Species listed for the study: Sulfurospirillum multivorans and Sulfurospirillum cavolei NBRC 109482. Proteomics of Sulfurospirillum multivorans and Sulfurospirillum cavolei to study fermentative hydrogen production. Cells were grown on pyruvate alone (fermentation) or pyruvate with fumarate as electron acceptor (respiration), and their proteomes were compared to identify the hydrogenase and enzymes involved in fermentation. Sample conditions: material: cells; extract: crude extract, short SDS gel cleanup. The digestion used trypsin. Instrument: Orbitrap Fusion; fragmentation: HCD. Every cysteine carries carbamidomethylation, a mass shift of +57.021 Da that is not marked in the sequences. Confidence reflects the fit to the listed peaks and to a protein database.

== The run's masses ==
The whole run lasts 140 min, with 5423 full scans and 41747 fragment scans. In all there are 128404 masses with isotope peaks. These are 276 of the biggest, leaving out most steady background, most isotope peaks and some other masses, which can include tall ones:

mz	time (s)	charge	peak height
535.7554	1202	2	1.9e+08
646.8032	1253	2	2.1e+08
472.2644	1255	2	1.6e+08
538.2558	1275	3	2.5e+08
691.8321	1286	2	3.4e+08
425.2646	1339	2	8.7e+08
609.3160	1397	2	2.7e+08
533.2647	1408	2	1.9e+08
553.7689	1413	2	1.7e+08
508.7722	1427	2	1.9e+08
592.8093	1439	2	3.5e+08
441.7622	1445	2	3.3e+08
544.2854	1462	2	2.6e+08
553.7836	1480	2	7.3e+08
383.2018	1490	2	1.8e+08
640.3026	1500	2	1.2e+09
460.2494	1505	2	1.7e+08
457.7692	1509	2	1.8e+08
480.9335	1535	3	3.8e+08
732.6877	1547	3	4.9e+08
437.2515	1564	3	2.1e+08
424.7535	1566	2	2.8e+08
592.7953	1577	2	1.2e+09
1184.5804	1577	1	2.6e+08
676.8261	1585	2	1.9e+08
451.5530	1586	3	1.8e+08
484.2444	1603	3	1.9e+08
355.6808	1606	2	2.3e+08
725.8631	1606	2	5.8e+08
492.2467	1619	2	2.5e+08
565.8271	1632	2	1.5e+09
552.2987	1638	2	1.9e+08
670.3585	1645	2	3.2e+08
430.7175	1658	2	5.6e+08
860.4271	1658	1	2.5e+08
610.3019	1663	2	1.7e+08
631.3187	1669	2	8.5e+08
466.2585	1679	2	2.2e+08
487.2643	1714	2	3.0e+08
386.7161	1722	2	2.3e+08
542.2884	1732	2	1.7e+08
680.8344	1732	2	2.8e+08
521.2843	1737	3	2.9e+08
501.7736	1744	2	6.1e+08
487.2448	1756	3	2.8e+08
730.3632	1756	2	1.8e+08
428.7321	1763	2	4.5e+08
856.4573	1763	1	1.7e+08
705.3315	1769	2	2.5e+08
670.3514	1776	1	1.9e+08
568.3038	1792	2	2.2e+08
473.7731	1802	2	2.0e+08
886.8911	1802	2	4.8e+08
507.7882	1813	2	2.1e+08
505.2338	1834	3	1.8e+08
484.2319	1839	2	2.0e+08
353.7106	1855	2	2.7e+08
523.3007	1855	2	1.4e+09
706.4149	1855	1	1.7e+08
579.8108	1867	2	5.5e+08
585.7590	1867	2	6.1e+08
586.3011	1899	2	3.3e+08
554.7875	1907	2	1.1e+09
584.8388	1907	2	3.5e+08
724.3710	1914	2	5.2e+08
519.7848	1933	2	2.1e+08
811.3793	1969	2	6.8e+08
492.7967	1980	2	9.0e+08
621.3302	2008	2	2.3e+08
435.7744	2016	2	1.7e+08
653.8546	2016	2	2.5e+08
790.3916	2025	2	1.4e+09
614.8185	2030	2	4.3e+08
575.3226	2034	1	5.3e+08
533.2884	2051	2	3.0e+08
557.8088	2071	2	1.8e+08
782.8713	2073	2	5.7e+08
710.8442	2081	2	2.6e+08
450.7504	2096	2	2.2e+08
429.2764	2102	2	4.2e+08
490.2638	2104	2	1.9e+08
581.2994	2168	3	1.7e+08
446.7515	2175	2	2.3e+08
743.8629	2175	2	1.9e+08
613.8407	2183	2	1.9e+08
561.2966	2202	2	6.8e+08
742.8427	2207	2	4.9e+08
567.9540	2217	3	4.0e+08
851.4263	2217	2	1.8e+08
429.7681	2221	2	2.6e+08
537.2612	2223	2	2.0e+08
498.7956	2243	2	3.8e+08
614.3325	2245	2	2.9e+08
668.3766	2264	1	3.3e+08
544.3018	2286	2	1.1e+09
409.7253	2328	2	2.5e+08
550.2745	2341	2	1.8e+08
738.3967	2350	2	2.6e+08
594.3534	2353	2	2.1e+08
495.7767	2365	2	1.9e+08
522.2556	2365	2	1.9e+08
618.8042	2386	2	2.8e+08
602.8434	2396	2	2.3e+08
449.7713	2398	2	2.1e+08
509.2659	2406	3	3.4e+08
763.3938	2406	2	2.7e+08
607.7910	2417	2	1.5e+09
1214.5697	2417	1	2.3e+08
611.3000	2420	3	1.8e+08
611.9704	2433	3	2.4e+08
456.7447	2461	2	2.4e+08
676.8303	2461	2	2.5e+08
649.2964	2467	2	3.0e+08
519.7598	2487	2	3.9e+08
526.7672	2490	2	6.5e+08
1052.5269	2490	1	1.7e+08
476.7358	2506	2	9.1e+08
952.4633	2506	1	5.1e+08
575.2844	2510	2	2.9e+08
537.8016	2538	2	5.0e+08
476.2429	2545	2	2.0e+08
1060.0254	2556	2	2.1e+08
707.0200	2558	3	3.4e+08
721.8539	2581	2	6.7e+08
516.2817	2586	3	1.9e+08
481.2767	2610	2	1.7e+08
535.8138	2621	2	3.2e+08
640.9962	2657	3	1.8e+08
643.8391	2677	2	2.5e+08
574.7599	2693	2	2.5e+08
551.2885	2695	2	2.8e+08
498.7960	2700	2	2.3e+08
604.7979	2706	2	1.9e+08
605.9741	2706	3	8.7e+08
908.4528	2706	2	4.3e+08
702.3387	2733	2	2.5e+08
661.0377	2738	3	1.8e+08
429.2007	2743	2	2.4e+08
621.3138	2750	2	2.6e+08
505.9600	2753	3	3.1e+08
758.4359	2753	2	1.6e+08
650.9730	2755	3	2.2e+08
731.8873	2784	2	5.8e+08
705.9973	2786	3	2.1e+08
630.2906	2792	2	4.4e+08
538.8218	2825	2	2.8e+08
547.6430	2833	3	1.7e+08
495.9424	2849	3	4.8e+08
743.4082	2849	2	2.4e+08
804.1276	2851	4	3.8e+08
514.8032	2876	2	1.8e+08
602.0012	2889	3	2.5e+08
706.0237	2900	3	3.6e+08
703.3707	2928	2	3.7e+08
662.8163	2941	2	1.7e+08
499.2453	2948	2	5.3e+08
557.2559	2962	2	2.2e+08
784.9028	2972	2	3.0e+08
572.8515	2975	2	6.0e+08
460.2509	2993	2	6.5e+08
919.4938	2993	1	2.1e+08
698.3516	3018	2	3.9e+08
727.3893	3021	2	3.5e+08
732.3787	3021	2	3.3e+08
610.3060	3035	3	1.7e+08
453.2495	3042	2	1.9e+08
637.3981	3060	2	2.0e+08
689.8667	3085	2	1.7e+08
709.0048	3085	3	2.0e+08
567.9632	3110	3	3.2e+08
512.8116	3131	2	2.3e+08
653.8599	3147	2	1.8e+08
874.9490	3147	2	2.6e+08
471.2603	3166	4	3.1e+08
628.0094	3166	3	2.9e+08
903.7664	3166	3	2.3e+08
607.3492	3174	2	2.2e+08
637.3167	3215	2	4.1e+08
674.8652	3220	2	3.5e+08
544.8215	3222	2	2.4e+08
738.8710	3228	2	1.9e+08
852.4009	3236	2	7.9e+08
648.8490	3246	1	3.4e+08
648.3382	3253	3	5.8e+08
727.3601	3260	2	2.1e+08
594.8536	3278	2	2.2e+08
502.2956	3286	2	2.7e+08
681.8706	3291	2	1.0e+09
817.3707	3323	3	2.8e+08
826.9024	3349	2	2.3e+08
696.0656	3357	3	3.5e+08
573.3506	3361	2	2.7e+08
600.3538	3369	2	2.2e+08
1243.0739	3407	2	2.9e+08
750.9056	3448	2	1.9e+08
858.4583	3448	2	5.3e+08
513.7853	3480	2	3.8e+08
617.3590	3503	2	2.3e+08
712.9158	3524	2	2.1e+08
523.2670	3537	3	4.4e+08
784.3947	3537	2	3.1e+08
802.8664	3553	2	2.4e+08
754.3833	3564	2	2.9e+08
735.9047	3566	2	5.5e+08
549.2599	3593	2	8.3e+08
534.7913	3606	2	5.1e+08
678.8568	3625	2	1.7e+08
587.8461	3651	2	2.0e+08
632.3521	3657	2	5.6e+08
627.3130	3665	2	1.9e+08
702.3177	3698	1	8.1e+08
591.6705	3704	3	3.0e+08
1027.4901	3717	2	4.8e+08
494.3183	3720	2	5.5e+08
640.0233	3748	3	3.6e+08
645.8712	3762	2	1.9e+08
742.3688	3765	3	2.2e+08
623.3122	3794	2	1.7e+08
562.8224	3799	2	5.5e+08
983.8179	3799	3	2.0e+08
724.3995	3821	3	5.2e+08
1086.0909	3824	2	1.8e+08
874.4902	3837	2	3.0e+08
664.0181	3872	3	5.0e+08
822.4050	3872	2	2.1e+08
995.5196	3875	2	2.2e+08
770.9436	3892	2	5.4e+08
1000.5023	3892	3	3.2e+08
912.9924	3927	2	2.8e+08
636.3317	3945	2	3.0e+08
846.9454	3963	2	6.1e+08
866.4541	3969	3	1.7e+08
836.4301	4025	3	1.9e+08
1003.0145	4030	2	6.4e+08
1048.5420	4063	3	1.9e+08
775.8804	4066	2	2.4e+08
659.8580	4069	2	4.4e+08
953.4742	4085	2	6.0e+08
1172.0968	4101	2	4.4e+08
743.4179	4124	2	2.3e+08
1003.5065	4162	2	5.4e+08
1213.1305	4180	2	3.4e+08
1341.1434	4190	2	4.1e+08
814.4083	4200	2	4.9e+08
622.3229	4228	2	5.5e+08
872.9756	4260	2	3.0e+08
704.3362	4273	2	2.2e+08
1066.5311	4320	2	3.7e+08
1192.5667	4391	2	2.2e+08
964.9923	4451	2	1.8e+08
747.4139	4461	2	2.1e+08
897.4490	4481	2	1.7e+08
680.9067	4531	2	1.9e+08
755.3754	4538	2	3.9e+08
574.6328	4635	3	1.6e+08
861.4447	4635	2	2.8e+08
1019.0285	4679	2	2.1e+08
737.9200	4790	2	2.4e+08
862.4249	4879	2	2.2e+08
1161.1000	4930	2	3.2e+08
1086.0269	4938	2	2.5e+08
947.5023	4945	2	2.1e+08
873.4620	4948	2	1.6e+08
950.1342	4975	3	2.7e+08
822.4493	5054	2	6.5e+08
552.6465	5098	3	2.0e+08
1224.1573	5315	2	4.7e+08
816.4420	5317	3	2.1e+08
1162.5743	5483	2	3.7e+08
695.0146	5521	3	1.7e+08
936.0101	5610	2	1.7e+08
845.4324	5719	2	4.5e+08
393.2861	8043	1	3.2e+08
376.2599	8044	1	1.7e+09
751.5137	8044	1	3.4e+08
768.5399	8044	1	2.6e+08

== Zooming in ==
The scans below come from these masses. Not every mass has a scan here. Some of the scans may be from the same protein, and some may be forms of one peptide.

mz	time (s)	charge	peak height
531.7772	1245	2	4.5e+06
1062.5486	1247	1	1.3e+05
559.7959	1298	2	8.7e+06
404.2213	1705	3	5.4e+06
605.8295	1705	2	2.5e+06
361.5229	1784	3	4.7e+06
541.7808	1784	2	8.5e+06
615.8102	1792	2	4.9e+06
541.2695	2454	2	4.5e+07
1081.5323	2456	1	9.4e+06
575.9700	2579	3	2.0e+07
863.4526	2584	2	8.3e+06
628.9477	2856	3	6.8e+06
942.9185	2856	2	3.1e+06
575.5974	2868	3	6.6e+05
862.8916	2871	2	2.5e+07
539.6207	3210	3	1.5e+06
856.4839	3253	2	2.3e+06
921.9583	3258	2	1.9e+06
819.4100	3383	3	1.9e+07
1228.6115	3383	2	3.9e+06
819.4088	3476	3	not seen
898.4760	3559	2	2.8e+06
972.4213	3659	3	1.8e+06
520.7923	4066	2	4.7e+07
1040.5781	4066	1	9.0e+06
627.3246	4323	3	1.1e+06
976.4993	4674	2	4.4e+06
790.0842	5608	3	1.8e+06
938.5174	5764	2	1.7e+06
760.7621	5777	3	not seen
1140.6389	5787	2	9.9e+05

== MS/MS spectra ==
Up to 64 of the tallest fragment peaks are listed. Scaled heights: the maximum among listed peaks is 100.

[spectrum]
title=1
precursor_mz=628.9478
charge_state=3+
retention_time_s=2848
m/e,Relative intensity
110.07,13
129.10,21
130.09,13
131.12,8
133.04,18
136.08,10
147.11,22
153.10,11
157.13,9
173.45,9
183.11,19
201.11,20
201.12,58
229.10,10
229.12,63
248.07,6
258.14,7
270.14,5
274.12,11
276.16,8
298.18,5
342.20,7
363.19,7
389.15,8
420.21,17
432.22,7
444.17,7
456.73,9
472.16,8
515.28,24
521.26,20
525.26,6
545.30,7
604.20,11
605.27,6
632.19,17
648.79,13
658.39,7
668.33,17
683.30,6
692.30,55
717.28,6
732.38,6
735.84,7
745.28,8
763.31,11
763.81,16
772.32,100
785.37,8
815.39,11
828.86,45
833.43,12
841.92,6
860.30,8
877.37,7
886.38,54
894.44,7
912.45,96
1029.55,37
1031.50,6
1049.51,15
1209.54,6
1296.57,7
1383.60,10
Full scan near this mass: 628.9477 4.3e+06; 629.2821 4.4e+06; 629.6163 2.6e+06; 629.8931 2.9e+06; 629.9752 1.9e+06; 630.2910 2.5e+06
Top candidate: IDICSSCHPFFTGSEK 99%
Annotated peaks: 110.07 = immonium H; 129.10 = y1-H2O; 130.09 = y1-NH3; 133.04 = immonium C(cam); 147.11 = y1; 201.12 = a2; 229.12 = b2; 248.07 = int. CS; 258.14 = y2-H2O; 274.12 = int. IC; 276.16 = y2; 342.20 = b3; 363.19 = y3; 389.15 = int. DIC; 420.21 = y4; 456.73 = y8^2; 472.16 = int. SSCH; 521.26 = y5; 525.26 = y9^2; 605.27 = y10^2; 648.79 = y11^2; 668.33 = y6; 683.30 = y12-H2O^2; 692.30 = y12^2; 763.31 = y13-H2O^2; 763.81 = y13-NH3^2; 772.32 = y13^2; 815.39 = y7; 828.86 = y14^2; 877.37 = y15-H2O^2; 886.38 = y15^2; 894.44 = y8-H2O; 912.45 = y8; 1031.50 = y9-H2O; 1049.51 = y9; 1209.54 = y10; 1296.57 = y11; 1383.60 = y12

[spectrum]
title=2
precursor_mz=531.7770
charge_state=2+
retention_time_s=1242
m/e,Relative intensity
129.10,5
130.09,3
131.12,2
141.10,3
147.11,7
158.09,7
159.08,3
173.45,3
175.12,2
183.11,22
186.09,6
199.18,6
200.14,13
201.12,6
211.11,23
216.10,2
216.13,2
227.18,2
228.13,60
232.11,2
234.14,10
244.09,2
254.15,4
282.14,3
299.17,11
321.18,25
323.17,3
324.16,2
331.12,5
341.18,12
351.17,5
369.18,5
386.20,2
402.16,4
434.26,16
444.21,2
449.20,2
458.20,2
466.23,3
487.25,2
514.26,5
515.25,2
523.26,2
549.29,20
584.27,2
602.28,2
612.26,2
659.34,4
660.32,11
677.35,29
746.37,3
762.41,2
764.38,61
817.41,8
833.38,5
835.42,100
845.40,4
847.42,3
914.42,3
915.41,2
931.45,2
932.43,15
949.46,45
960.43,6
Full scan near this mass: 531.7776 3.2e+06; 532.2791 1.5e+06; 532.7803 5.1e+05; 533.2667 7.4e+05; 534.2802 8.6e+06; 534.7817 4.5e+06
Top candidate: LNASQDLSSK 99%
Annotated peaks: 129.10 = y1-H2O; 130.09 = y1-NH3; 147.11 = y1; 158.09 = int. NA-CO; 159.08 = int. AS; 183.11 = int. LS-H2O; 186.09 = int. NA; 200.14 = a2; 201.12 = int. LS; 211.11 = b2-NH3; 216.10 = int. SQ; 216.13 = y2-H2O; 228.13 = b2; 234.14 = y2; 244.09 = int. QD; 282.14 = b3-NH3; 299.17 = b3; 321.18 = y3; 331.12 = int. SQD; 369.18 = b4-NH3; 386.20 = b4; 402.16 = int. ASQD; 434.26 = y4; 444.21 = int. SQDL; 466.23 = y9-H2O^2; 514.26 = b5; 523.26 = precursor-NH3^2; 549.29 = y5; 612.26 = b6-NH3; 659.34 = y6-H2O; 660.32 = y6-NH3; 677.35 = y6; 746.37 = y7-H2O; 764.38 = y7; 817.41 = y8-H2O; 835.42 = y8; 931.45 = y9-H2O; 932.43 = y9-NH3; 949.46 = y9

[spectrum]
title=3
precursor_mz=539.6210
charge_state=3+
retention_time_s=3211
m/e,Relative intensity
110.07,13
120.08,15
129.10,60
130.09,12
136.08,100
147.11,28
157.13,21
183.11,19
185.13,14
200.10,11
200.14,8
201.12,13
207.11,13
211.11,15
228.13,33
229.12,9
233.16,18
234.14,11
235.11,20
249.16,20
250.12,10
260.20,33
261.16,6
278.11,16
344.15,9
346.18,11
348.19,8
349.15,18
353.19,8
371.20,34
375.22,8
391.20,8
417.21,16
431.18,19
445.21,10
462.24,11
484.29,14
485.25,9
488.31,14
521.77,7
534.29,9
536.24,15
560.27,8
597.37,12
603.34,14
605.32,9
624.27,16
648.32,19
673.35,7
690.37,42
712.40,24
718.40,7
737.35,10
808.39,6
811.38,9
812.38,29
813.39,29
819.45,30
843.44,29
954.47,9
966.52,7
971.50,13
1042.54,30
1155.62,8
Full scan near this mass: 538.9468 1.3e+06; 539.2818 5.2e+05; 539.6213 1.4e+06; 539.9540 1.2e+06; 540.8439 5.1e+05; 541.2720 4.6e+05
Top candidate: LNYAIAQMDLIHSK 99%
Annotated peaks: 110.07 = immonium H; 129.10 = y1-H2O; 130.09 = y1-NH3; 136.08 = immonium Y; 147.11 = y1; 157.13 = int. AI-CO; 185.13 = int. AI; 200.10 = int. AQ; 200.14 = a2; 201.12 = int. DL-CO; 207.11 = int. YA-CO; 211.11 = b2-NH3; 228.13 = b2; 229.12 = int. DL; 234.14 = y2; 235.11 = int. YA; 250.12 = int. NY-CO; 278.11 = int. NY; 348.19 = y6-NH3^2; 349.15 = int. NYA; 353.19 = y3-H2O; 371.20 = y3; 391.20 = b3; 445.21 = b4-NH3; 462.24 = b4; 484.29 = y4; 521.77 = y9^2; 597.37 = y5; 605.32 = y11-NH3^2; 712.40 = y6; 843.44 = y7; 954.47 = y8-NH3; 971.50 = y8; 1042.54 = y9; 1155.62 = y10
Probably co-isolated: YLKEYDISDLDIK/3 at m/z 538.95, with 260.20 = y2; 375.22 = y3; 488.31 = y4; 534.29 = b4; 603.34 = y5; 690.37 = y6; 812.38 = b6

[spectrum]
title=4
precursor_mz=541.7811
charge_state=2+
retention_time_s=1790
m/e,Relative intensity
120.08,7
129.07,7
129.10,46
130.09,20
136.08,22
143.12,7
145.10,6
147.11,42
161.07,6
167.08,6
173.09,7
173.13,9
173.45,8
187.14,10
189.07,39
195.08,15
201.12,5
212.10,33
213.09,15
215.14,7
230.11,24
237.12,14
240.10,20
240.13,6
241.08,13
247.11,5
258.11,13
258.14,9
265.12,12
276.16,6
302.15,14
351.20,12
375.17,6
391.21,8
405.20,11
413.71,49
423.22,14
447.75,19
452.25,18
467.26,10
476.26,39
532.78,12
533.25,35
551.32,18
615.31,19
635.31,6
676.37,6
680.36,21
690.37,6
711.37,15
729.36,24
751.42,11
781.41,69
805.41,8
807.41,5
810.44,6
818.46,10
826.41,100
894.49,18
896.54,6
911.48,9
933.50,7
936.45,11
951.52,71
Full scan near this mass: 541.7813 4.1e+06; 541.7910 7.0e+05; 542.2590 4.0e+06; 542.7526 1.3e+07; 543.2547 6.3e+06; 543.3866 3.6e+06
Top candidate: MGLTEKFEK 99%
Annotated peaks: 120.08 = immonium F; 129.10 = y1-H2O; 130.09 = y1-NH3; 147.11 = y1; 161.07 = a2; 187.14 = int. LT-CO; 189.07 = b2; 215.14 = int. LT; 258.14 = y2-H2O; 276.16 = y2; 302.15 = b3; 391.21 = y6^2; 423.22 = y3; 447.75 = y7^2; 467.26 = y8-H2O^2; 476.26 = y8^2; 532.78 = precursor-H2O^2; 551.32 = y4; 680.36 = y5; 781.41 = y6; 807.41 = b7; 894.49 = y7; 933.50 = y8-H2O; 936.45 = b8; 951.52 = y8

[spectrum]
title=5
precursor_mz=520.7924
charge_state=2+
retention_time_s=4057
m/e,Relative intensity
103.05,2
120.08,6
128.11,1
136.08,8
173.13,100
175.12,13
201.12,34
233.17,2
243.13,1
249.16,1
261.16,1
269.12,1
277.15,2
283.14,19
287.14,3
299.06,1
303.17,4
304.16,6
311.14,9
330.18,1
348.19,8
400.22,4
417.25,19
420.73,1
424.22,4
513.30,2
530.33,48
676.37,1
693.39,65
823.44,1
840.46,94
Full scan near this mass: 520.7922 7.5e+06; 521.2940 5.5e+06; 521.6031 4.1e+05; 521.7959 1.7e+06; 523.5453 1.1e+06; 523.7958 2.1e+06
Top candidate: SLFYLLER 99%
Annotated peaks: 120.08 = immonium F; 136.08 = immonium Y; 173.13 = a2; 175.12 = y1; 201.12 = b2; 233.17 = int. LF-CO; 243.13 = int. LE; 249.16 = int. YL-CO; 261.16 = int. LF; 277.15 = int. YL; 283.14 = int. FY-CO; 287.14 = y2-NH3; 304.16 = y2; 311.14 = int. FY; 330.18 = b3-H2O; 348.19 = b3; 400.22 = y3-NH3; 417.25 = y3; 420.73 = y6^2; 424.22 = int. LFY; 513.30 = y4-NH3; 530.33 = y4; 676.37 = y5-NH3; 693.39 = y5; 823.44 = y6-NH3; 840.46 = y6

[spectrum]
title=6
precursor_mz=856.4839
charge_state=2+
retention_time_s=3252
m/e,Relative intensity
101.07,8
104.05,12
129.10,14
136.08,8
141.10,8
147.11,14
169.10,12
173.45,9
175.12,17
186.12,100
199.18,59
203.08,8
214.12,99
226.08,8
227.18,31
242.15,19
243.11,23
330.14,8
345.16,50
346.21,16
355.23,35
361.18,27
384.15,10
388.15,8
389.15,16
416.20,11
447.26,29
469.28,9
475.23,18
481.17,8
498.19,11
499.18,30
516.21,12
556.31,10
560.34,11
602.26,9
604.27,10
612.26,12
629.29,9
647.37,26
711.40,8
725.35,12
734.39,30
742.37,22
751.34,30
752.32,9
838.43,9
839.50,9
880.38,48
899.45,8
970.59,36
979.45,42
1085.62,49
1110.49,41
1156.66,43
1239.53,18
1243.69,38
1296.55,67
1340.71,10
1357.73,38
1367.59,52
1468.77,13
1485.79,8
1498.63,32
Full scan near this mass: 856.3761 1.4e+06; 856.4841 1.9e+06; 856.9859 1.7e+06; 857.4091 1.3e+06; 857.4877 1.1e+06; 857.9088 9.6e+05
Top candidate: IIQNSADIPLSLTAQK 99%
Annotated peaks: 101.07 = immonium Q; 129.10 = y1-H2O; 147.11 = y1; 199.18 = a2; 227.18 = b2; 330.14 = int. QNS; 346.21 = y3; 355.23 = b3; 388.15 = int. NSAD; 447.26 = y4; 469.28 = b4; 556.31 = b5; 560.34 = y5; 647.37 = y6; 725.35 = b7-NH3; 734.39 = y14-H2O^2; 742.37 = b7; 838.43 = b8-NH3; 839.50 = y8-H2O; 970.59 = y9; 1085.62 = y10; 1156.66 = y11; 1243.69 = y12; 1340.71 = y13-NH3; 1357.73 = y13; 1468.77 = y14-NH3; 1485.79 = y14

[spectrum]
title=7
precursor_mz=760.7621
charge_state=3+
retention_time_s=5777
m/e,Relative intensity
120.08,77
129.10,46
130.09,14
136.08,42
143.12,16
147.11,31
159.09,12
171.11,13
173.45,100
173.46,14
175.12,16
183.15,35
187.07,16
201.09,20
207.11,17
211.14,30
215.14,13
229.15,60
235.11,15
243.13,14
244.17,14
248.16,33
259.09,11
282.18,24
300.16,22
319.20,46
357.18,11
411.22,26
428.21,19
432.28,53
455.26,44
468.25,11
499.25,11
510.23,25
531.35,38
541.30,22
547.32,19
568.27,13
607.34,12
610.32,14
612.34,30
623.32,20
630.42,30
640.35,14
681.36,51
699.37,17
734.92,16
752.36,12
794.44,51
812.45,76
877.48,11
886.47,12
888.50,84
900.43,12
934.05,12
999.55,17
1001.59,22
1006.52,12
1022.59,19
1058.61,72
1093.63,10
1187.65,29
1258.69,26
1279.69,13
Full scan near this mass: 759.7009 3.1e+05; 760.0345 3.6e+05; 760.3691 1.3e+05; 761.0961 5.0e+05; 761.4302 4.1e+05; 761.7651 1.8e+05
Top candidate: APSTAALSLPLAEGLEEVVLATK 98%
Annotated peaks: 129.10 = y1-H2O; 130.09 = y1-NH3; 143.12 = int. GL-CO; 147.11 = y1; 171.11 = int. GL; 183.15 = int. LP-CO; 187.07 = int. EG; 201.09 = int. AE; 211.14 = int. LP; 215.14 = int. LE-CO; 243.13 = int. LE; 248.16 = y2; 259.09 = int. EE; 282.18 = int. PLA; 300.16 = int. EGL; 319.20 = y3; 357.18 = b4; 411.22 = int. PLAE; 428.21 = b5; 432.28 = y4; 468.25 = int. PLAEG; 499.25 = b6; 531.35 = y5; 541.30 = int. PSTAAL; 612.34 = b7; 630.42 = y6; 681.36 = b8-H2O; 699.37 = b8; 734.92 = y14^2; 794.44 = b9-H2O; 812.45 = b9; 888.50 = y8; 1001.59 = y9; 1022.59 = b11; 1058.61 = y10; 1093.63 = b12; 1187.65 = y11; 1258.69 = y12; 1279.69 = b14

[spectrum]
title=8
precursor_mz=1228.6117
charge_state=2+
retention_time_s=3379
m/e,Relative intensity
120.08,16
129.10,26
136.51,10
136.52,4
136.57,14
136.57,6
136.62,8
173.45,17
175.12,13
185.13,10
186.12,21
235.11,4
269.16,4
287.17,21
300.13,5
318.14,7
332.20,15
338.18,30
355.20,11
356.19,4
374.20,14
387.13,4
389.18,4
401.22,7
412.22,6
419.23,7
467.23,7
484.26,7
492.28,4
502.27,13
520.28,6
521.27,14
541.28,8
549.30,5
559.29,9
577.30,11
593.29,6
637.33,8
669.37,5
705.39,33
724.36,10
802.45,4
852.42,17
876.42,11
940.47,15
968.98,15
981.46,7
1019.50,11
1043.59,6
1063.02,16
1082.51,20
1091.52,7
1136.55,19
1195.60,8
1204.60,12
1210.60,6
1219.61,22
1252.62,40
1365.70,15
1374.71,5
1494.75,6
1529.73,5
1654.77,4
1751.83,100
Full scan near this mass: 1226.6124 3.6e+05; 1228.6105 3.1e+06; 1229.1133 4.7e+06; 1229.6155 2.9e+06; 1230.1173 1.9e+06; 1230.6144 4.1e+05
Top candidate: LAFSTGKPCEIGLTEQSGLEYR 99%
Annotated peaks: 120.08 = immonium F; 175.12 = y1; 185.13 = b2; 186.12 = int. GK; 235.11 = int. FS; 269.16 = int. TGK-H2O; 287.17 = int. TGK; 332.20 = b3; 338.18 = y2; 374.20 = int. STGK; 387.13 = int. PCE; 401.22 = b4-H2O; 419.23 = b4; 467.23 = y3; 492.28 = a5; 502.27 = b5-H2O; 520.28 = b5; 549.30 = a6; 559.29 = b6-H2O; 577.30 = b6; 637.33 = y5; 705.39 = b7; 724.36 = y6; 802.45 = b8; 852.42 = y7; 876.42 = y15^2; 940.47 = y16^2; 968.98 = y17^2; 981.46 = y8; 1019.50 = y18^2; 1063.02 = y19^2; 1082.51 = y9; 1091.52 = b10; 1136.55 = y20^2; 1195.60 = y10; 1204.60 = b11; 1219.61 = precursor-H2O^2; 1252.62 = y11; 1365.70 = y12; 1374.71 = b13; 1494.75 = y13; 1654.77 = y14; 1751.83 = y15

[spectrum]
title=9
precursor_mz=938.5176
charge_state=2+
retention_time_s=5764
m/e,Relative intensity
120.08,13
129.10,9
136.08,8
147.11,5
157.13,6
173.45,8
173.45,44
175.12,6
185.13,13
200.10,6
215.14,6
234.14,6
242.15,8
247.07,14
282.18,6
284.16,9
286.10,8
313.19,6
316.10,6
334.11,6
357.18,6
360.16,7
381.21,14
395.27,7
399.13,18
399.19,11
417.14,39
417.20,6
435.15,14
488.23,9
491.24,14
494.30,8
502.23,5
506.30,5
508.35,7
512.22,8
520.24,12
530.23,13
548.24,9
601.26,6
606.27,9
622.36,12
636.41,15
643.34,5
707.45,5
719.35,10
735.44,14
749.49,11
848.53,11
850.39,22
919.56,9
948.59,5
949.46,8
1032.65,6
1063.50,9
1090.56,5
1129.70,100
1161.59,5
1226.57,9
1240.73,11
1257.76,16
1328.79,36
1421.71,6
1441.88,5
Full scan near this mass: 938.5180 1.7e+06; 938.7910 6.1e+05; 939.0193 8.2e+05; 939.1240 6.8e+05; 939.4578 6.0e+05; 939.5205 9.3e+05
Top candidate: MDSTIAQPLALLQIFSK 99%
Annotated peaks: 120.08 = immonium F; 129.10 = y1-H2O; 147.11 = y1; 157.13 = int. IA-CO; 185.13 = int. IA; 200.10 = int. AQ; 215.14 = int. TI; 234.14 = y2; 242.15 = int. LQ; 247.07 = b2; 282.18 = int. PLA; 313.19 = int. IAQ; 316.10 = b3-H2O; 334.11 = b3; 381.21 = y3; 395.27 = int. PLAL; 417.14 = b4-H2O; 417.20 = int. DSTI; 435.15 = b4; 494.30 = y4; 508.35 = int. PLALL; 520.24 = a5; 530.23 = b5-H2O; 548.24 = b5; 601.26 = b6-H2O; 622.36 = y5; 636.41 = int. PLALLQ; 735.44 = y6; 848.53 = y7; 919.56 = y8; 1032.65 = y9; 1129.70 = y10; 1240.73 = y11-NH3; 1257.76 = y11; 1328.79 = y12; 1441.88 = y13
Probably co-isolated: TGKQEVNSFVALGADAYNVMLDAMNR/3 at m/z 938.79, with 175.12 = y1; 491.24 = y4; 606.27 = y5; 643.34 = b6; 719.35 = y6; 850.39 = y7; 949.46 = y8; 1063.50 = y9; 1090.56 = b10; 1161.59 = b11; 1226.57 = y10

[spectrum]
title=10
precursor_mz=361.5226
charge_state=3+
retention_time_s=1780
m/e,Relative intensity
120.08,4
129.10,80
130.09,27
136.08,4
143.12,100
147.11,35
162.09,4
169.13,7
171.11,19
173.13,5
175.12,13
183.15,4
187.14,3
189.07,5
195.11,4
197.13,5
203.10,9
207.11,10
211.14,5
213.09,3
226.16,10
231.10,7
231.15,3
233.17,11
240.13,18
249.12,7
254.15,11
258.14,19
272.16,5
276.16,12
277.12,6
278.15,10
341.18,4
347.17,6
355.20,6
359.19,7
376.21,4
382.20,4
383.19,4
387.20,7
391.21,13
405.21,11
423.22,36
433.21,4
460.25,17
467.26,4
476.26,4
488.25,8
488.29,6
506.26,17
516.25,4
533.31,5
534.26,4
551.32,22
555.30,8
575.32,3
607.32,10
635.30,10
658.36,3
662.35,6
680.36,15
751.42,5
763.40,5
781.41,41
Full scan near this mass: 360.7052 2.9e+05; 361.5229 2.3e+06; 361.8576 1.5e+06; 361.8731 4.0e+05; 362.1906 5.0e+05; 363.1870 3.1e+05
Same neutral mass as scan 4, in a different charge state and at about the same time. The peaks in common include scan 4's y1, y2, y3, y4, y5, y6, y6^2 and y8^2.
Top candidate: MGLTEKFEK 99%
Annotated peaks: 120.08 = immonium F; 129.10 = y1-H2O; 130.09 = y1-NH3; 147.11 = y1; 189.07 = b2; 254.15 = int. GLT-H2O; 258.14 = y2-H2O; 272.16 = int. GLT; 276.16 = y2; 341.18 = int. TEK-H2O; 359.19 = int. TEK; 382.20 = y6-H2O^2; 391.21 = y6^2; 405.21 = y3-H2O; 423.22 = y3; 467.26 = y8-H2O^2; 476.26 = y8^2; 506.26 = int. TEKF; 533.31 = y4-H2O; 534.26 = int. EKFE; 551.32 = y4; 662.35 = y5-H2O; 680.36 = y5; 763.40 = y6-H2O; 781.41 = y6

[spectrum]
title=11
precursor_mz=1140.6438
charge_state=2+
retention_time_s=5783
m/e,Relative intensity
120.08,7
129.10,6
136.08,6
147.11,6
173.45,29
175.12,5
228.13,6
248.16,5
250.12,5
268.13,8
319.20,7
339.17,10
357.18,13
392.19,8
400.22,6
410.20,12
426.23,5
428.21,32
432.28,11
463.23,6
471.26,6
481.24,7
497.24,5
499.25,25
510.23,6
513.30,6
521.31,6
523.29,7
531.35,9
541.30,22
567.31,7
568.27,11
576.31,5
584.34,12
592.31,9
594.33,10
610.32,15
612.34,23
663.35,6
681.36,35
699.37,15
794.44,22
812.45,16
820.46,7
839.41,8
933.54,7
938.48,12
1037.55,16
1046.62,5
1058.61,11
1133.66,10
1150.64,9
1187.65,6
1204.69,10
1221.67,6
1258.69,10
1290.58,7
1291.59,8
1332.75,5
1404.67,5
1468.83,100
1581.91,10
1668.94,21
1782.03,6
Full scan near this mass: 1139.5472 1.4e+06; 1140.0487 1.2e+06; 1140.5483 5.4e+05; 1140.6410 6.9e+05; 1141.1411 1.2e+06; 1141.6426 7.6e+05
Same neutral mass as scan 7, at another charge and at about the same time. Shared peaks include that scan's y1, y2, y3, y4, y5, y10, y11 and y12.
Top candidate: APSTAALSLPLAEGLEEVVLATK 99%
Annotated peaks: 129.10 = y1-H2O; 147.11 = y1; 228.13 = a3; 248.16 = y2; 319.20 = y3; 339.17 = b4-H2O; 357.18 = b4; 400.22 = a5; 410.20 = b5-H2O; 428.21 = b5; 432.28 = y4; 471.26 = a6; 481.24 = b6-H2O; 499.25 = b6; 531.35 = y5; 541.30 = int. PSTAAL; 584.34 = a7; 594.33 = y11^2; 612.34 = b7; 681.36 = b8-H2O; 699.37 = b8; 794.44 = b9-H2O; 812.45 = b9; 1058.61 = y10; 1187.65 = y11; 1258.69 = y12; 1468.83 = y14; 1581.91 = y15; 1668.94 = y16; 1782.03 = y17

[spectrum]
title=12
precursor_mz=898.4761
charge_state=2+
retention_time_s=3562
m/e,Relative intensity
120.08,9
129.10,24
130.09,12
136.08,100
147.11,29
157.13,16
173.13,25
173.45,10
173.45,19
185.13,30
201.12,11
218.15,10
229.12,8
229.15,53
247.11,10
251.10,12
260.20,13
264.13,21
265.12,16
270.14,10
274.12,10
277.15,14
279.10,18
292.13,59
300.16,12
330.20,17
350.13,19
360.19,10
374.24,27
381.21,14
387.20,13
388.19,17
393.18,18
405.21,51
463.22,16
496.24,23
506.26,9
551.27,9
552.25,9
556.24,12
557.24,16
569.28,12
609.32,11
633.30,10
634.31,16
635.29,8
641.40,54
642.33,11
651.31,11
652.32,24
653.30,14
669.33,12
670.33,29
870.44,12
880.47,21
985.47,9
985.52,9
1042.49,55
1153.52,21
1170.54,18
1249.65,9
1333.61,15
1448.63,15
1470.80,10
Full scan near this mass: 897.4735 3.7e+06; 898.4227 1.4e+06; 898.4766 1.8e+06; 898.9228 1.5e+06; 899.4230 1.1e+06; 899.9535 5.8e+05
Top candidate: not identified
Some peaks fit a peptide that may have been co-isolated: IAYDYQGDNFIDYAK/2 at m/z 898.42, with 147.11 = y1; 185.13 = b2; 218.15 = y2; 381.21 = y3; 463.22 = b4; 496.24 = y4; 609.32 = y5; 870.44 = y7; 1042.49 = y9; 1170.54 = y10; 1333.61 = y11; 1448.63 = y12

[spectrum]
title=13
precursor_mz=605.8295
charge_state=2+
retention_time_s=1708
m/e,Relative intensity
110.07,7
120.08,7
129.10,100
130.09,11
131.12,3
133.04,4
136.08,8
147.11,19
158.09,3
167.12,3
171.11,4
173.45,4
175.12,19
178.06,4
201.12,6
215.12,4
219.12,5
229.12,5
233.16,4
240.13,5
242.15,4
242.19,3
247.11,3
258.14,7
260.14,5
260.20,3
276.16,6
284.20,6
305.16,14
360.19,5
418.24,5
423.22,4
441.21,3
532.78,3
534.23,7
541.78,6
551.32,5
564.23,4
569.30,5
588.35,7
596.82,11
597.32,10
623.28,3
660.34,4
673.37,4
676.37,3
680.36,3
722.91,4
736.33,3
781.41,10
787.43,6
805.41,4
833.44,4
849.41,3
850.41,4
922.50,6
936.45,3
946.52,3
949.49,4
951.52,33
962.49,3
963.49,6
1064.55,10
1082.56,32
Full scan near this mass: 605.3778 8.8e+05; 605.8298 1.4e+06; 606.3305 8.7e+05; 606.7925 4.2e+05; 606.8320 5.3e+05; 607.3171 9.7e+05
Compared with scan 4, this peptide measures about 128.10 Da heavier. The peaks in common include scan 4's y1, y2, y3, y4, y5, y6 and y8. Shifted by that mass: that scan's b8 to 1064.55 (b9 here).
Top candidate: KMGLTEKFEK 99%
Annotated peaks: 120.08 = immonium F; 129.10 = y1-H2O; 130.09 = y1-NH3; 147.11 = y1; 258.14 = y2-H2O; 260.14 = b2; 276.16 = y2; 423.22 = y3; 532.78 = b9^2; 541.78 = y9^2; 551.32 = y4; 596.82 = precursor-H2O^2; 597.32 = precursor-NH3^2; 660.34 = b6; 680.36 = y5; 781.41 = y6; 951.52 = y8; 1064.55 = b9; 1082.56 = y9

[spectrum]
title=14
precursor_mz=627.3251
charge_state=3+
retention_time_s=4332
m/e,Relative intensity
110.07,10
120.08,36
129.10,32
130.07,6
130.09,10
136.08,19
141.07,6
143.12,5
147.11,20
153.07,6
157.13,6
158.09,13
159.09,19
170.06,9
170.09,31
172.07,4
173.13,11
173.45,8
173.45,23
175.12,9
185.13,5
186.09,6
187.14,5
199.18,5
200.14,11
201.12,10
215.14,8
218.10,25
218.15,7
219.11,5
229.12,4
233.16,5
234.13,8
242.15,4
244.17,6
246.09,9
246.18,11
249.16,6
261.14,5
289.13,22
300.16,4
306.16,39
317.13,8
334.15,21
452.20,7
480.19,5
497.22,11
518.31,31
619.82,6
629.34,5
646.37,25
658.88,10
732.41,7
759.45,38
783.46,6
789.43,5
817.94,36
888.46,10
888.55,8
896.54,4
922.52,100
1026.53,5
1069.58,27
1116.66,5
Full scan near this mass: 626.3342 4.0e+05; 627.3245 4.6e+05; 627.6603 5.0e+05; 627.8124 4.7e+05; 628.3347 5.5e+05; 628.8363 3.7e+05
Top candidate: NMGNFAEDIKNLSSIVK 99%
Annotated peaks: 120.08 = immonium F; 129.10 = y1-H2O; 130.09 = y1-NH3; 147.11 = y1; 215.14 = y4-NH3^2; 218.10 = a2; 246.09 = b2; 246.18 = y2; 658.88 = y12^2; 732.41 = y13^2; 789.43 = y14^2; 817.94 = y15^2; 888.55 = y8; 1116.66 = y10

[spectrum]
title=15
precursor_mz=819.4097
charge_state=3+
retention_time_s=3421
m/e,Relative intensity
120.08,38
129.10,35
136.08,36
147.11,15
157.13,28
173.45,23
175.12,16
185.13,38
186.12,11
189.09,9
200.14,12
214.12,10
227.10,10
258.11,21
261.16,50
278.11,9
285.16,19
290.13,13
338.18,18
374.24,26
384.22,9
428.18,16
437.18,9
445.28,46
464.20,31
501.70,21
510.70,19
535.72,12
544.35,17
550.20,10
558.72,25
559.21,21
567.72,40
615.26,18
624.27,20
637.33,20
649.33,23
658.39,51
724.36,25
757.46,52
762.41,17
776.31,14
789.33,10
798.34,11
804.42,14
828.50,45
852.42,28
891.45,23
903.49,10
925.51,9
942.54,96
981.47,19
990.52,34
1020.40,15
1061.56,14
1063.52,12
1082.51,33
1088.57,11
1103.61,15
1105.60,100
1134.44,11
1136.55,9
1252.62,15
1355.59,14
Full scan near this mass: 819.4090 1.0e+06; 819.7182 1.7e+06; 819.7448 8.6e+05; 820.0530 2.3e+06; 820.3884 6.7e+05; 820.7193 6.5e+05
Same neutral mass as scan 8, in a different charge state. Shared peaks include scan 8's y2, y5, y6, y7, y8, y9, y11 and y20^2.
Top candidate: LAFSTGKPCEIGLTEQSGLEYR 90%
Annotated peaks: 120.08 = immonium F; 136.08 = immonium Y; 157.13 = a2; 175.12 = y1; 185.13 = b2; 338.18 = y2; 384.22 = int. TGKP; 637.33 = y5; 724.36 = y6; 852.42 = y7; 981.47 = y8; 1082.51 = y9; 1136.55 = y20^2; 1252.62 = y11

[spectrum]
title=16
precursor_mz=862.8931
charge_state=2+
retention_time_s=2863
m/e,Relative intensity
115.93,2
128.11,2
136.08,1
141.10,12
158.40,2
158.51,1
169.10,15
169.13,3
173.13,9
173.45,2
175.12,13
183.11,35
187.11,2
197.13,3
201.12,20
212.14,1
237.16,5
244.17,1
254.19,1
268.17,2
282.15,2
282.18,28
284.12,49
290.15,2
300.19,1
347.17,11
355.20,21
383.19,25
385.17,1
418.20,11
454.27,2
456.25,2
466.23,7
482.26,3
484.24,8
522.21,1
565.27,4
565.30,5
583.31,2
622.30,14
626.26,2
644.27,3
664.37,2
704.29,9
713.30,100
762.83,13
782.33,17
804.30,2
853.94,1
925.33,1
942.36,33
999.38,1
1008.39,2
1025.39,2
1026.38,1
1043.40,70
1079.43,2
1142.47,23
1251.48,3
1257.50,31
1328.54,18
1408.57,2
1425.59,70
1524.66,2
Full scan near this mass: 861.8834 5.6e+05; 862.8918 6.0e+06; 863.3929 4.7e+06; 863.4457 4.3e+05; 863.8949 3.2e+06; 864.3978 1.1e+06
Top candidate: VTVPADVTCCGFAGDR 99%
Annotated peaks: 141.10 = int. PA-CO; 169.10 = int. PA; 169.13 = int. VP-CO; 173.13 = a2; 175.12 = y1; 183.11 = b2-H2O; 197.13 = int. VP; 201.12 = b2; 268.17 = int. VPA; 282.18 = b3-H2O; 284.12 = int. PAD; 290.15 = y2; 300.19 = b3; 347.17 = y3; 383.19 = int. VPAD; 418.20 = y4; 484.24 = int. PADVT; 522.21 = y9^2; 565.27 = y5; 565.30 = b6-H2O; 583.31 = b6; 622.30 = y6; 644.27 = int. PADVTC; 664.37 = b7-H2O; 704.29 = y13-H2O^2; 713.30 = y13^2; 762.83 = y14^2; 782.33 = y7; 925.33 = y8-NH3; 942.36 = y8; 1025.39 = y9-H2O; 1026.38 = y9-NH3; 1043.40 = y9; 1142.47 = y10; 1257.50 = y11; 1328.54 = y12; 1408.57 = y13-NH3; 1425.59 = y13; 1524.66 = y14

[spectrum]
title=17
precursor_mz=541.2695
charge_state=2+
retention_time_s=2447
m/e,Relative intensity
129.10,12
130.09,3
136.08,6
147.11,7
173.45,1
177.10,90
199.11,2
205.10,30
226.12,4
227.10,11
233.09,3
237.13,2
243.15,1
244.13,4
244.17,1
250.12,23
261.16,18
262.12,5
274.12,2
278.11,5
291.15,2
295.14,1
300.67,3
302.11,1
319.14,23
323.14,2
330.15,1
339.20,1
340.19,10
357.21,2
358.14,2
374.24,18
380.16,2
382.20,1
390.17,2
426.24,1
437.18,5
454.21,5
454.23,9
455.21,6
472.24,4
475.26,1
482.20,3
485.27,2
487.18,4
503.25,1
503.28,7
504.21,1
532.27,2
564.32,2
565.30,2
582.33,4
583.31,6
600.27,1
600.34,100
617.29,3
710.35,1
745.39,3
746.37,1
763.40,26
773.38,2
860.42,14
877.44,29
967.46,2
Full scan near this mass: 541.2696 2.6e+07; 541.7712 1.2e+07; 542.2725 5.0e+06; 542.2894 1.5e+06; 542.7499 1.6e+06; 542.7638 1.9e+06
Top candidate: GFNYPELNK 99%
Annotated peaks: 129.10 = y1-H2O; 130.09 = y1-NH3; 136.08 = immonium Y; 147.11 = y1; 177.10 = a2; 199.11 = int. PE-CO; 205.10 = b2; 227.10 = int. PE; 243.15 = y2-H2O; 244.13 = y2-NH3; 250.12 = int. NY-CO; 261.16 = y2; 262.12 = int. FN; 278.11 = int. NY; 291.15 = a3; 300.67 = y5^2; 302.11 = b3-NH3; 319.14 = b3; 340.19 = int. PEL; 357.21 = y3-NH3; 374.24 = y3; 382.20 = y6^2; 390.17 = int. YPE; 454.21 = a4; 454.23 = int. PELN; 482.20 = b4; 485.27 = y4-H2O; 503.25 = int. YPEL; 503.28 = y4; 504.21 = int. NYPE; 532.27 = precursor-H2O^2; 582.33 = y5-H2O; 583.31 = y5-NH3; 600.34 = y5; 745.39 = y6-H2O; 746.37 = y6-NH3; 763.40 = y6; 860.42 = y7-NH3; 877.44 = y7

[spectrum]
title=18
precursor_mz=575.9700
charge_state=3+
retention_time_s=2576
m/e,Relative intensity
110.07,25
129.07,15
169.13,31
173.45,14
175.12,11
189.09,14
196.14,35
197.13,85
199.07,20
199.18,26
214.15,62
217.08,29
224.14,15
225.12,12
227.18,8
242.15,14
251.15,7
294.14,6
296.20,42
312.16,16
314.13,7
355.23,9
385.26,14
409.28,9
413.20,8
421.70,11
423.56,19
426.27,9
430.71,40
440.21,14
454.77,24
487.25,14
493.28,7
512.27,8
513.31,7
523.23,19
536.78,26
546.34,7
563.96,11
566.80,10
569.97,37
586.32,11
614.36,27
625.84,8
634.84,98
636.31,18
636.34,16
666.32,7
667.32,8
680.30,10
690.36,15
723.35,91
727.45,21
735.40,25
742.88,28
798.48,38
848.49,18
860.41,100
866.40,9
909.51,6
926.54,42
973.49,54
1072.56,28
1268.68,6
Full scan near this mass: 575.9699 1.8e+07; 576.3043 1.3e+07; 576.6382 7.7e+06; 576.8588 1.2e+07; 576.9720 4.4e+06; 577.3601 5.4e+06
Top candidate: QISEPVVIHSICSTR 99%
Annotated peaks: 110.07 = immonium H; 169.13 = int. PV-CO; 175.12 = y1; 189.09 = int. ST; 197.13 = int. PV; 199.07 = int. SE-H2O; 214.15 = a2; 217.08 = int. SE; 224.14 = b2-H2O; 225.12 = b2-NH3; 242.15 = b2; 251.15 = int. IH; 296.20 = int. PVV; 312.16 = b3-NH3; 314.13 = int. SEP; 409.28 = int. PVVI; 413.20 = int. SEPV; 421.70 = y7-H2O^2; 430.71 = y7^2; 440.21 = b4-H2O; 487.25 = y8^2; 493.28 = b9-H2O^2; 523.23 = y4; 536.78 = y9^2; 546.34 = int. PVVIH; 569.97 = precursor-H2O^3; 586.32 = y10^2; 625.84 = y11-H2O^2; 634.84 = y11^2; 636.31 = y5; 636.34 = b6-H2O; 690.36 = y12-H2O^2; 723.35 = y6; 735.40 = b7-H2O; 742.88 = y13^2; 848.49 = b8-H2O; 860.41 = y7; 973.49 = y8; 1072.56 = y9; 1268.68 = y11
Probably co-isolated: LIQAITQPIR/2 at m/z 576.86, with 227.18 = b2; 355.23 = b3; 385.26 = y3; 426.27 = b4; 513.31 = y4; 614.36 = y5; 727.45 = y6; 798.48 = y7; 926.54 = y8

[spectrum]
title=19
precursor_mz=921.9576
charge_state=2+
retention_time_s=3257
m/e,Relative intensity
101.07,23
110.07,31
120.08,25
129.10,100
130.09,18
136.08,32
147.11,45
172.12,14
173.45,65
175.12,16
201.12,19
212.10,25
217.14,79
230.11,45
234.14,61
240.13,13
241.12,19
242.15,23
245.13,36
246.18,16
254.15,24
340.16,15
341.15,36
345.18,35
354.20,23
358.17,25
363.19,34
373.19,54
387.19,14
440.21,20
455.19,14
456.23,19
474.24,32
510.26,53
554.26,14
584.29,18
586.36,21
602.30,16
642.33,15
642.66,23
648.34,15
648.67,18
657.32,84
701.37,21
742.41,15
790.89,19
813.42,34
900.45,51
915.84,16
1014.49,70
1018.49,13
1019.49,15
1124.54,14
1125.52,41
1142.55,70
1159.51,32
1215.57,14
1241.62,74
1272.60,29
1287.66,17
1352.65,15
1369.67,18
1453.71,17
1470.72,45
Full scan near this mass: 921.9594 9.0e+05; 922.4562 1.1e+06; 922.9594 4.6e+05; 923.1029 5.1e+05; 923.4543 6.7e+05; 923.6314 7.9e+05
Top candidate: MLQTQVQNSGVFFESK 99%
Annotated peaks: 101.07 = immonium Q; 120.08 = immonium F; 129.10 = y1-H2O; 130.09 = y1-NH3; 147.11 = y1; 212.10 = int. QT-H2O; 217.14 = a2; 230.11 = int. QT; 234.14 = y2; 242.15 = int. LQ; 245.13 = b2; 340.16 = int. QTQ-H2O; 345.18 = y3-H2O; 358.17 = int. QTQ; 363.19 = y3; 373.19 = b3; 456.23 = b4-H2O; 474.24 = b4; 510.26 = y4; 584.29 = b5-H2O; 602.30 = b5; 657.32 = y5; 701.37 = b6; 790.89 = y14-H2O^2; 813.42 = y7; 900.45 = y8; 1014.49 = y9; 1124.54 = y10-H2O; 1125.52 = y10-NH3; 1142.55 = y10; 1241.62 = y11; 1352.65 = y12-NH3; 1369.67 = y12; 1453.71 = y13-NH3; 1470.72 = y13

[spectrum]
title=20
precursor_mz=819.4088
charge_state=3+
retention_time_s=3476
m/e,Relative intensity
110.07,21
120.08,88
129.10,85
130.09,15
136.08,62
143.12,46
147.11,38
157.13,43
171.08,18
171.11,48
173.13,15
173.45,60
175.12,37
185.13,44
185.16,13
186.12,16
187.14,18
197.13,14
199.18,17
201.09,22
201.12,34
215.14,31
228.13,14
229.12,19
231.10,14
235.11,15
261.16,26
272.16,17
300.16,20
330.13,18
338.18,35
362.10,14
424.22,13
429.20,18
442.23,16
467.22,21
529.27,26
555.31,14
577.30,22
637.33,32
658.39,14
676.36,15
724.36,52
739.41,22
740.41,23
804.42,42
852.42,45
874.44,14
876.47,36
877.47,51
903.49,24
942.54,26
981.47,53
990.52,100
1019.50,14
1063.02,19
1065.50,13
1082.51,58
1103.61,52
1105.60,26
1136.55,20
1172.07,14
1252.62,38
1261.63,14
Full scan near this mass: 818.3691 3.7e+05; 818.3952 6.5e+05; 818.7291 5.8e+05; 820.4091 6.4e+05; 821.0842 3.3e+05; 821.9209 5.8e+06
The same precursor as scan 15. Shared peaks include scan 15's y2, y5, y6, y7, y8, y9, y11 and y20^2.
Top candidate: LAFSTGKPCEIGLTEQSGLEYR 99%
Annotated peaks: 120.08 = immonium F; 136.08 = immonium Y; 157.13 = a2; 175.12 = y1; 185.13 = b2; 272.16 = int. GLT; 300.16 = int. EIG; 338.18 = y2; 467.22 = y3; 577.30 = b6; 637.33 = y5; 724.36 = y6; 852.42 = y7; 981.47 = y8; 1019.50 = y18^2; 1063.02 = y19^2; 1082.51 = y9; 1136.55 = y20^2; 1172.07 = y21^2; 1252.62 = y11; 1261.63 = b12

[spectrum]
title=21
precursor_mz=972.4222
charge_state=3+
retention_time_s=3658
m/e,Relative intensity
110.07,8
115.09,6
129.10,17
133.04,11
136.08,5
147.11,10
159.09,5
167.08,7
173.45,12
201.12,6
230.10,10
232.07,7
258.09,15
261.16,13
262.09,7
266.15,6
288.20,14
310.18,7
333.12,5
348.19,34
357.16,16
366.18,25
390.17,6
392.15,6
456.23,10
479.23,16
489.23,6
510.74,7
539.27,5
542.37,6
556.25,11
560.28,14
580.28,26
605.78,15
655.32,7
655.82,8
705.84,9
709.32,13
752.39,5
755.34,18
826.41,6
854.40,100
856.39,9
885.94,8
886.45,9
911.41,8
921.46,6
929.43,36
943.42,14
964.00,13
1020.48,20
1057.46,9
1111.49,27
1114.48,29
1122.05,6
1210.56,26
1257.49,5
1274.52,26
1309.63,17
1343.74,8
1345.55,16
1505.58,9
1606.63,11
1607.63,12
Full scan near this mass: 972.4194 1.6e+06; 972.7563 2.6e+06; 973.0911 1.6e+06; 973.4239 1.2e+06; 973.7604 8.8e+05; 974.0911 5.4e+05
Top candidate: DIHPEYVPCVVTCACGNSFETMSNK 99%
Annotated peaks: 110.07 = immonium H; 129.10 = y1-H2O; 133.04 = immonium C(cam); 136.08 = immonium Y; 147.11 = y1; 201.12 = a2; 230.10 = int. PC-CO; 232.07 = int. CA; 258.09 = int. PC; 261.16 = y2; 262.09 = int. TC; 333.12 = int. TCA; 348.19 = y3; 357.16 = int. VPC; 366.18 = b3; 390.17 = int. PEY; 456.23 = int. VPCV; 479.23 = y4; 489.23 = int. PEYV; 556.25 = b9^2; 580.28 = y5; 605.78 = b10^2; 655.32 = b11^2; 655.82 = b11^2+i; 705.84 = b12^2; 709.32 = y6; 755.34 = b6; 826.41 = a7; 854.40 = b7; 856.39 = y7; 943.42 = y8; 1057.46 = y9; 1111.49 = b9; 1114.48 = y10; 1210.56 = b10; 1257.49 = y11-NH3; 1274.52 = y11; 1309.63 = b11; 1345.55 = y12; 1505.58 = y13; 1606.63 = y14; 1607.63 = y14+i

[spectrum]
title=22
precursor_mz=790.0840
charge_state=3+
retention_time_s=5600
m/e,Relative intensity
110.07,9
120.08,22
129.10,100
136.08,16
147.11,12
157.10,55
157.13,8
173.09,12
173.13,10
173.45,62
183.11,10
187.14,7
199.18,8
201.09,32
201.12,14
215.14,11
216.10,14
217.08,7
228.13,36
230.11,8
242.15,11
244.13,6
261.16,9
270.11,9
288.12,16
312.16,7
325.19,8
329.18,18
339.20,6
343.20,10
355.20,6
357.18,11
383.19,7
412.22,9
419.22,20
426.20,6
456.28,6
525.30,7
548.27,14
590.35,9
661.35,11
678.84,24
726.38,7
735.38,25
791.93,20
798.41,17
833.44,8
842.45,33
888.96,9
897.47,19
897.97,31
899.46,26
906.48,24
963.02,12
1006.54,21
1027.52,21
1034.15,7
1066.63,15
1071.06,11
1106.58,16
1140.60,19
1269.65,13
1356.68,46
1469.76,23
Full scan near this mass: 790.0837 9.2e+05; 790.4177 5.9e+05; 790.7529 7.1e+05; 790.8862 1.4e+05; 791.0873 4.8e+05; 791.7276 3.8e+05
Top candidate: GVAESIQTLLSELQTHLEGTNK 99%
Annotated peaks: 110.07 = immonium H; 129.10 = a2; 147.11 = y1; 157.10 = b2; 173.09 = y3-NH3^2; 173.13 = int. SI-CO; 183.11 = int. SI-H2O; 187.14 = int. TL-CO; 201.09 = int. AE; 201.12 = int. SI; 215.14 = int. TL; 216.10 = int. TN; 217.08 = int. ES; 228.13 = b3; 230.11 = int. QT; 242.15 = int. IQ; 244.13 = y2-NH3; 261.16 = y2; 270.11 = int. AES-H2O; 288.12 = int. AES; 325.19 = int. IQT-H2O; 329.18 = a4; 343.20 = int. IQT; 357.18 = b4; 419.22 = y4; 426.20 = b5-H2O; 456.28 = int. IQTL; 548.27 = y5; 661.35 = y6; 678.84 = y12^2; 726.38 = y13-H2O^2; 735.38 = y13^2; 791.93 = y14^2; 798.41 = y7; 833.44 = y15-H2O^2; 842.45 = y15^2; 897.47 = y16-H2O^2; 897.97 = y16-NH3^2; 899.46 = y8; 906.48 = y16^2; 963.02 = y17^2; 1006.54 = y18^2; 1027.52 = y9; 1071.06 = y19^2; 1106.58 = y20^2; 1140.60 = y10; 1269.65 = y11; 1356.68 = y12

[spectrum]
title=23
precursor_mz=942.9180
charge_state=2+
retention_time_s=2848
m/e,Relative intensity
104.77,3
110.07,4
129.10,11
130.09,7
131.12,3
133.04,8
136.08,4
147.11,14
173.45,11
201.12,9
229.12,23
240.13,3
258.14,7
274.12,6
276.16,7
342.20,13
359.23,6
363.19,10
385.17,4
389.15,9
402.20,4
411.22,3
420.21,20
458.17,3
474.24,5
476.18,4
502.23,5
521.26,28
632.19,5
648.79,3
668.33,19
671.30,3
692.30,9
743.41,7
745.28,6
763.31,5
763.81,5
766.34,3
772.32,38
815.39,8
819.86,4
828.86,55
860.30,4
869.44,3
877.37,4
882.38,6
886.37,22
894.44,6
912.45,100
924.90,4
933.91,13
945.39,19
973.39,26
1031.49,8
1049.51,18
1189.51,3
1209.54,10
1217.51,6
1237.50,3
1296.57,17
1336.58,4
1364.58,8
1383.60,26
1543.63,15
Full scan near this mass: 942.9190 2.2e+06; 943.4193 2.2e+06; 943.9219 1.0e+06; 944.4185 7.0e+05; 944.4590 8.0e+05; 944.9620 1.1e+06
Same neutral mass as scan 1, at another charge and at about the same time. Recurring here: scan 1's y10, y11, y11^2, y12, y12^2, y13^2, y14^2 and y15^2.
Top candidate: IDICSSCHPFFTGSEK 99%
Annotated peaks: 110.07 = immonium H; 129.10 = y1-H2O; 130.09 = y1-NH3; 133.04 = immonium C(cam); 147.11 = y1; 201.12 = a2; 229.12 = b2; 258.14 = y2-H2O; 274.12 = int. IC; 276.16 = y2; 342.20 = b3; 363.19 = y3; 389.15 = int. DIC; 402.20 = y4-H2O; 420.21 = y4; 474.24 = a4; 476.18 = int. DICS; 502.23 = b4; 521.26 = y5; 648.79 = y11^2; 668.33 = y6; 692.30 = y12^2; 763.31 = y13-H2O^2; 763.81 = y13-NH3^2; 772.32 = y13^2; 815.39 = y7; 819.86 = y14-H2O^2; 828.86 = y14^2; 877.37 = y15-H2O^2; 886.37 = y15^2; 894.44 = y8-H2O; 912.45 = y8; 933.91 = precursor-H2O^2; 945.39 = a8; 973.39 = b8; 1031.49 = y9-H2O; 1049.51 = y9; 1189.51 = a10; 1209.54 = y10; 1217.51 = b10; 1296.57 = y11; 1336.58 = a11; 1364.58 = b11; 1383.60 = y12; 1543.63 = y13

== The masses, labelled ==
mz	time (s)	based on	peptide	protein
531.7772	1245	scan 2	LNASQDLSSK	Flagellar hook-length control protein-like C-terminal domain-containing protein (A0AA86AJJ1)
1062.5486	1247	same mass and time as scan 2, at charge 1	LNASQDLSSK	Flagellar hook-length control protein-like C-terminal domain-containing protein (A0AA86AJJ1)
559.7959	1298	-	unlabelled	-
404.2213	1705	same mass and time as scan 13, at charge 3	KMGLTEKFEK	D-lactate dehydrogenase (cytochrome) (A0AA86DYV9)
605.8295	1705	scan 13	KMGLTEKFEK	D-lactate dehydrogenase (cytochrome) (A0AA86DYV9)
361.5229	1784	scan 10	MGLTEKFEK	D-lactate dehydrogenase (cytochrome) (A0AA86DYV9)
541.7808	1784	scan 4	MGLTEKFEK	D-lactate dehydrogenase (cytochrome) (A0AA86DYV9)
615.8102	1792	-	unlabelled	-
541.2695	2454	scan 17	GFNYPELNK	D-lactate dehydrogenase (cytochrome) (A0AA86DYV9)
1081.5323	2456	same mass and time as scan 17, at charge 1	GFNYPELNK	D-lactate dehydrogenase (cytochrome) (A0AA86DYV9)
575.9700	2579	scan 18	QISEPVVIHSICSTR	D-lactate dehydrogenase (cytochrome) (A0AA86DYV9)
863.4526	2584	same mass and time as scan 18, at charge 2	QISEPVVIHSICSTR	D-lactate dehydrogenase (cytochrome) (A0AA86DYV9)
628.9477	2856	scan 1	IDICSSCHPFFTGSEK	rpmE
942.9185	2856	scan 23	IDICSSCHPFFTGSEK	rpmE
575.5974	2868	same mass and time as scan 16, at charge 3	VTVPADVTCCGFAGDR	D-lactate dehydrogenase (cytochrome) (A0AA86DYV9)
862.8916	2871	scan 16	VTVPADVTCCGFAGDR	D-lactate dehydrogenase (cytochrome) (A0AA86DYV9)
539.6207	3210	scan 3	LNYAIAQMDLIHSK	Flagellar hook-length control protein-like C-terminal domain-containing protein (A0AA86AJJ1)
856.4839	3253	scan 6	IIQNSADIPLSLTAQK	Flagellar hook-length control protein-like C-terminal domain-containing protein (A0AA86AJJ1)
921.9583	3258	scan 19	MLQTQVQNSGVFFESK	Flagellar hook-length control protein-like C-terminal domain-containing protein (A0AA86AJJ1)
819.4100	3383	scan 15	LAFSTGKPCEIGLTEQSGLEYR	D-lactate dehydrogenase (cytochrome) (A0AA86DYV9)
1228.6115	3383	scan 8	LAFSTGKPCEIGLTEQSGLEYR	D-lactate dehydrogenase (cytochrome) (A0AA86DYV9)
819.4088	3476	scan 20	LAFSTGKPCEIGLTEQSGLEYR	D-lactate dehydrogenase (cytochrome) (A0AA86DYV9)
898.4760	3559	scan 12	unlabelled	-
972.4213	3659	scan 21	DIHPEYVPCVVTCACGNSFETMSNK	rpmE
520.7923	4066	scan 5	SLFYLLER	D-lactate dehydrogenase (cytochrome) (A0AA86DYV9)
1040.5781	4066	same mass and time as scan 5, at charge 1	SLFYLLER	D-lactate dehydrogenase (cytochrome) (A0AA86DYV9)
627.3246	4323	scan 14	NMGNFAEDIKNLSSIVK	Flagellar hook-length control protein-like C-terminal domain-containing protein (A0AA86AJJ1)
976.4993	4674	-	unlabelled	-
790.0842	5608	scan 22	GVAESIQTLLSELQTHLEGTNK	Flagellar hook-length control protein-like C-terminal domain-containing protein (A0AA86AJJ1)
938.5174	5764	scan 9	MDSTIAQPLALLQIFSK	Flagellar hook-length control protein-like C-terminal domain-containing protein (A0AA86AJJ1)
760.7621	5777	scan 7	APSTAALSLPLAEGLEEVVLATK	Flagellar hook-length control protein-like C-terminal domain-containing protein (A0AA86AJJ1)
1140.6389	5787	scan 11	APSTAALSLPLAEGLEEVVLATK	Flagellar hook-length control protein-like C-terminal domain-containing protein (A0AA86AJJ1)

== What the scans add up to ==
- Scans 1, 21 and 23: 2 peptides of Large ribosomal subunit protein bL31 (rpmE, A0AA86AJ51). These scans cover residues 4-28 and 33-48 of its 66 residues.
- Scans 2, 3, 6, 7, 9, 11, 14, 19 and 22: 8 peptides of Flagellar hook-length control protein-like C-terminal domain-containing protein (SMUL_0121, A0AA86AJJ1). These scans cover residues 29-44, 85-118, 127-142, 151-172, 188-197, 236-249 and 302-324 of its 576 residues.
- Scans 4, 5, 8, 10, 13, 15, 16, 17, 18 and 20: 7 peptides of D-lactate dehydrogenase (cytochrome) (SMUL_0787, A0AA86DYV9). These scans cover residues 836-860, 869-893 and 909-938 of its 941 residues.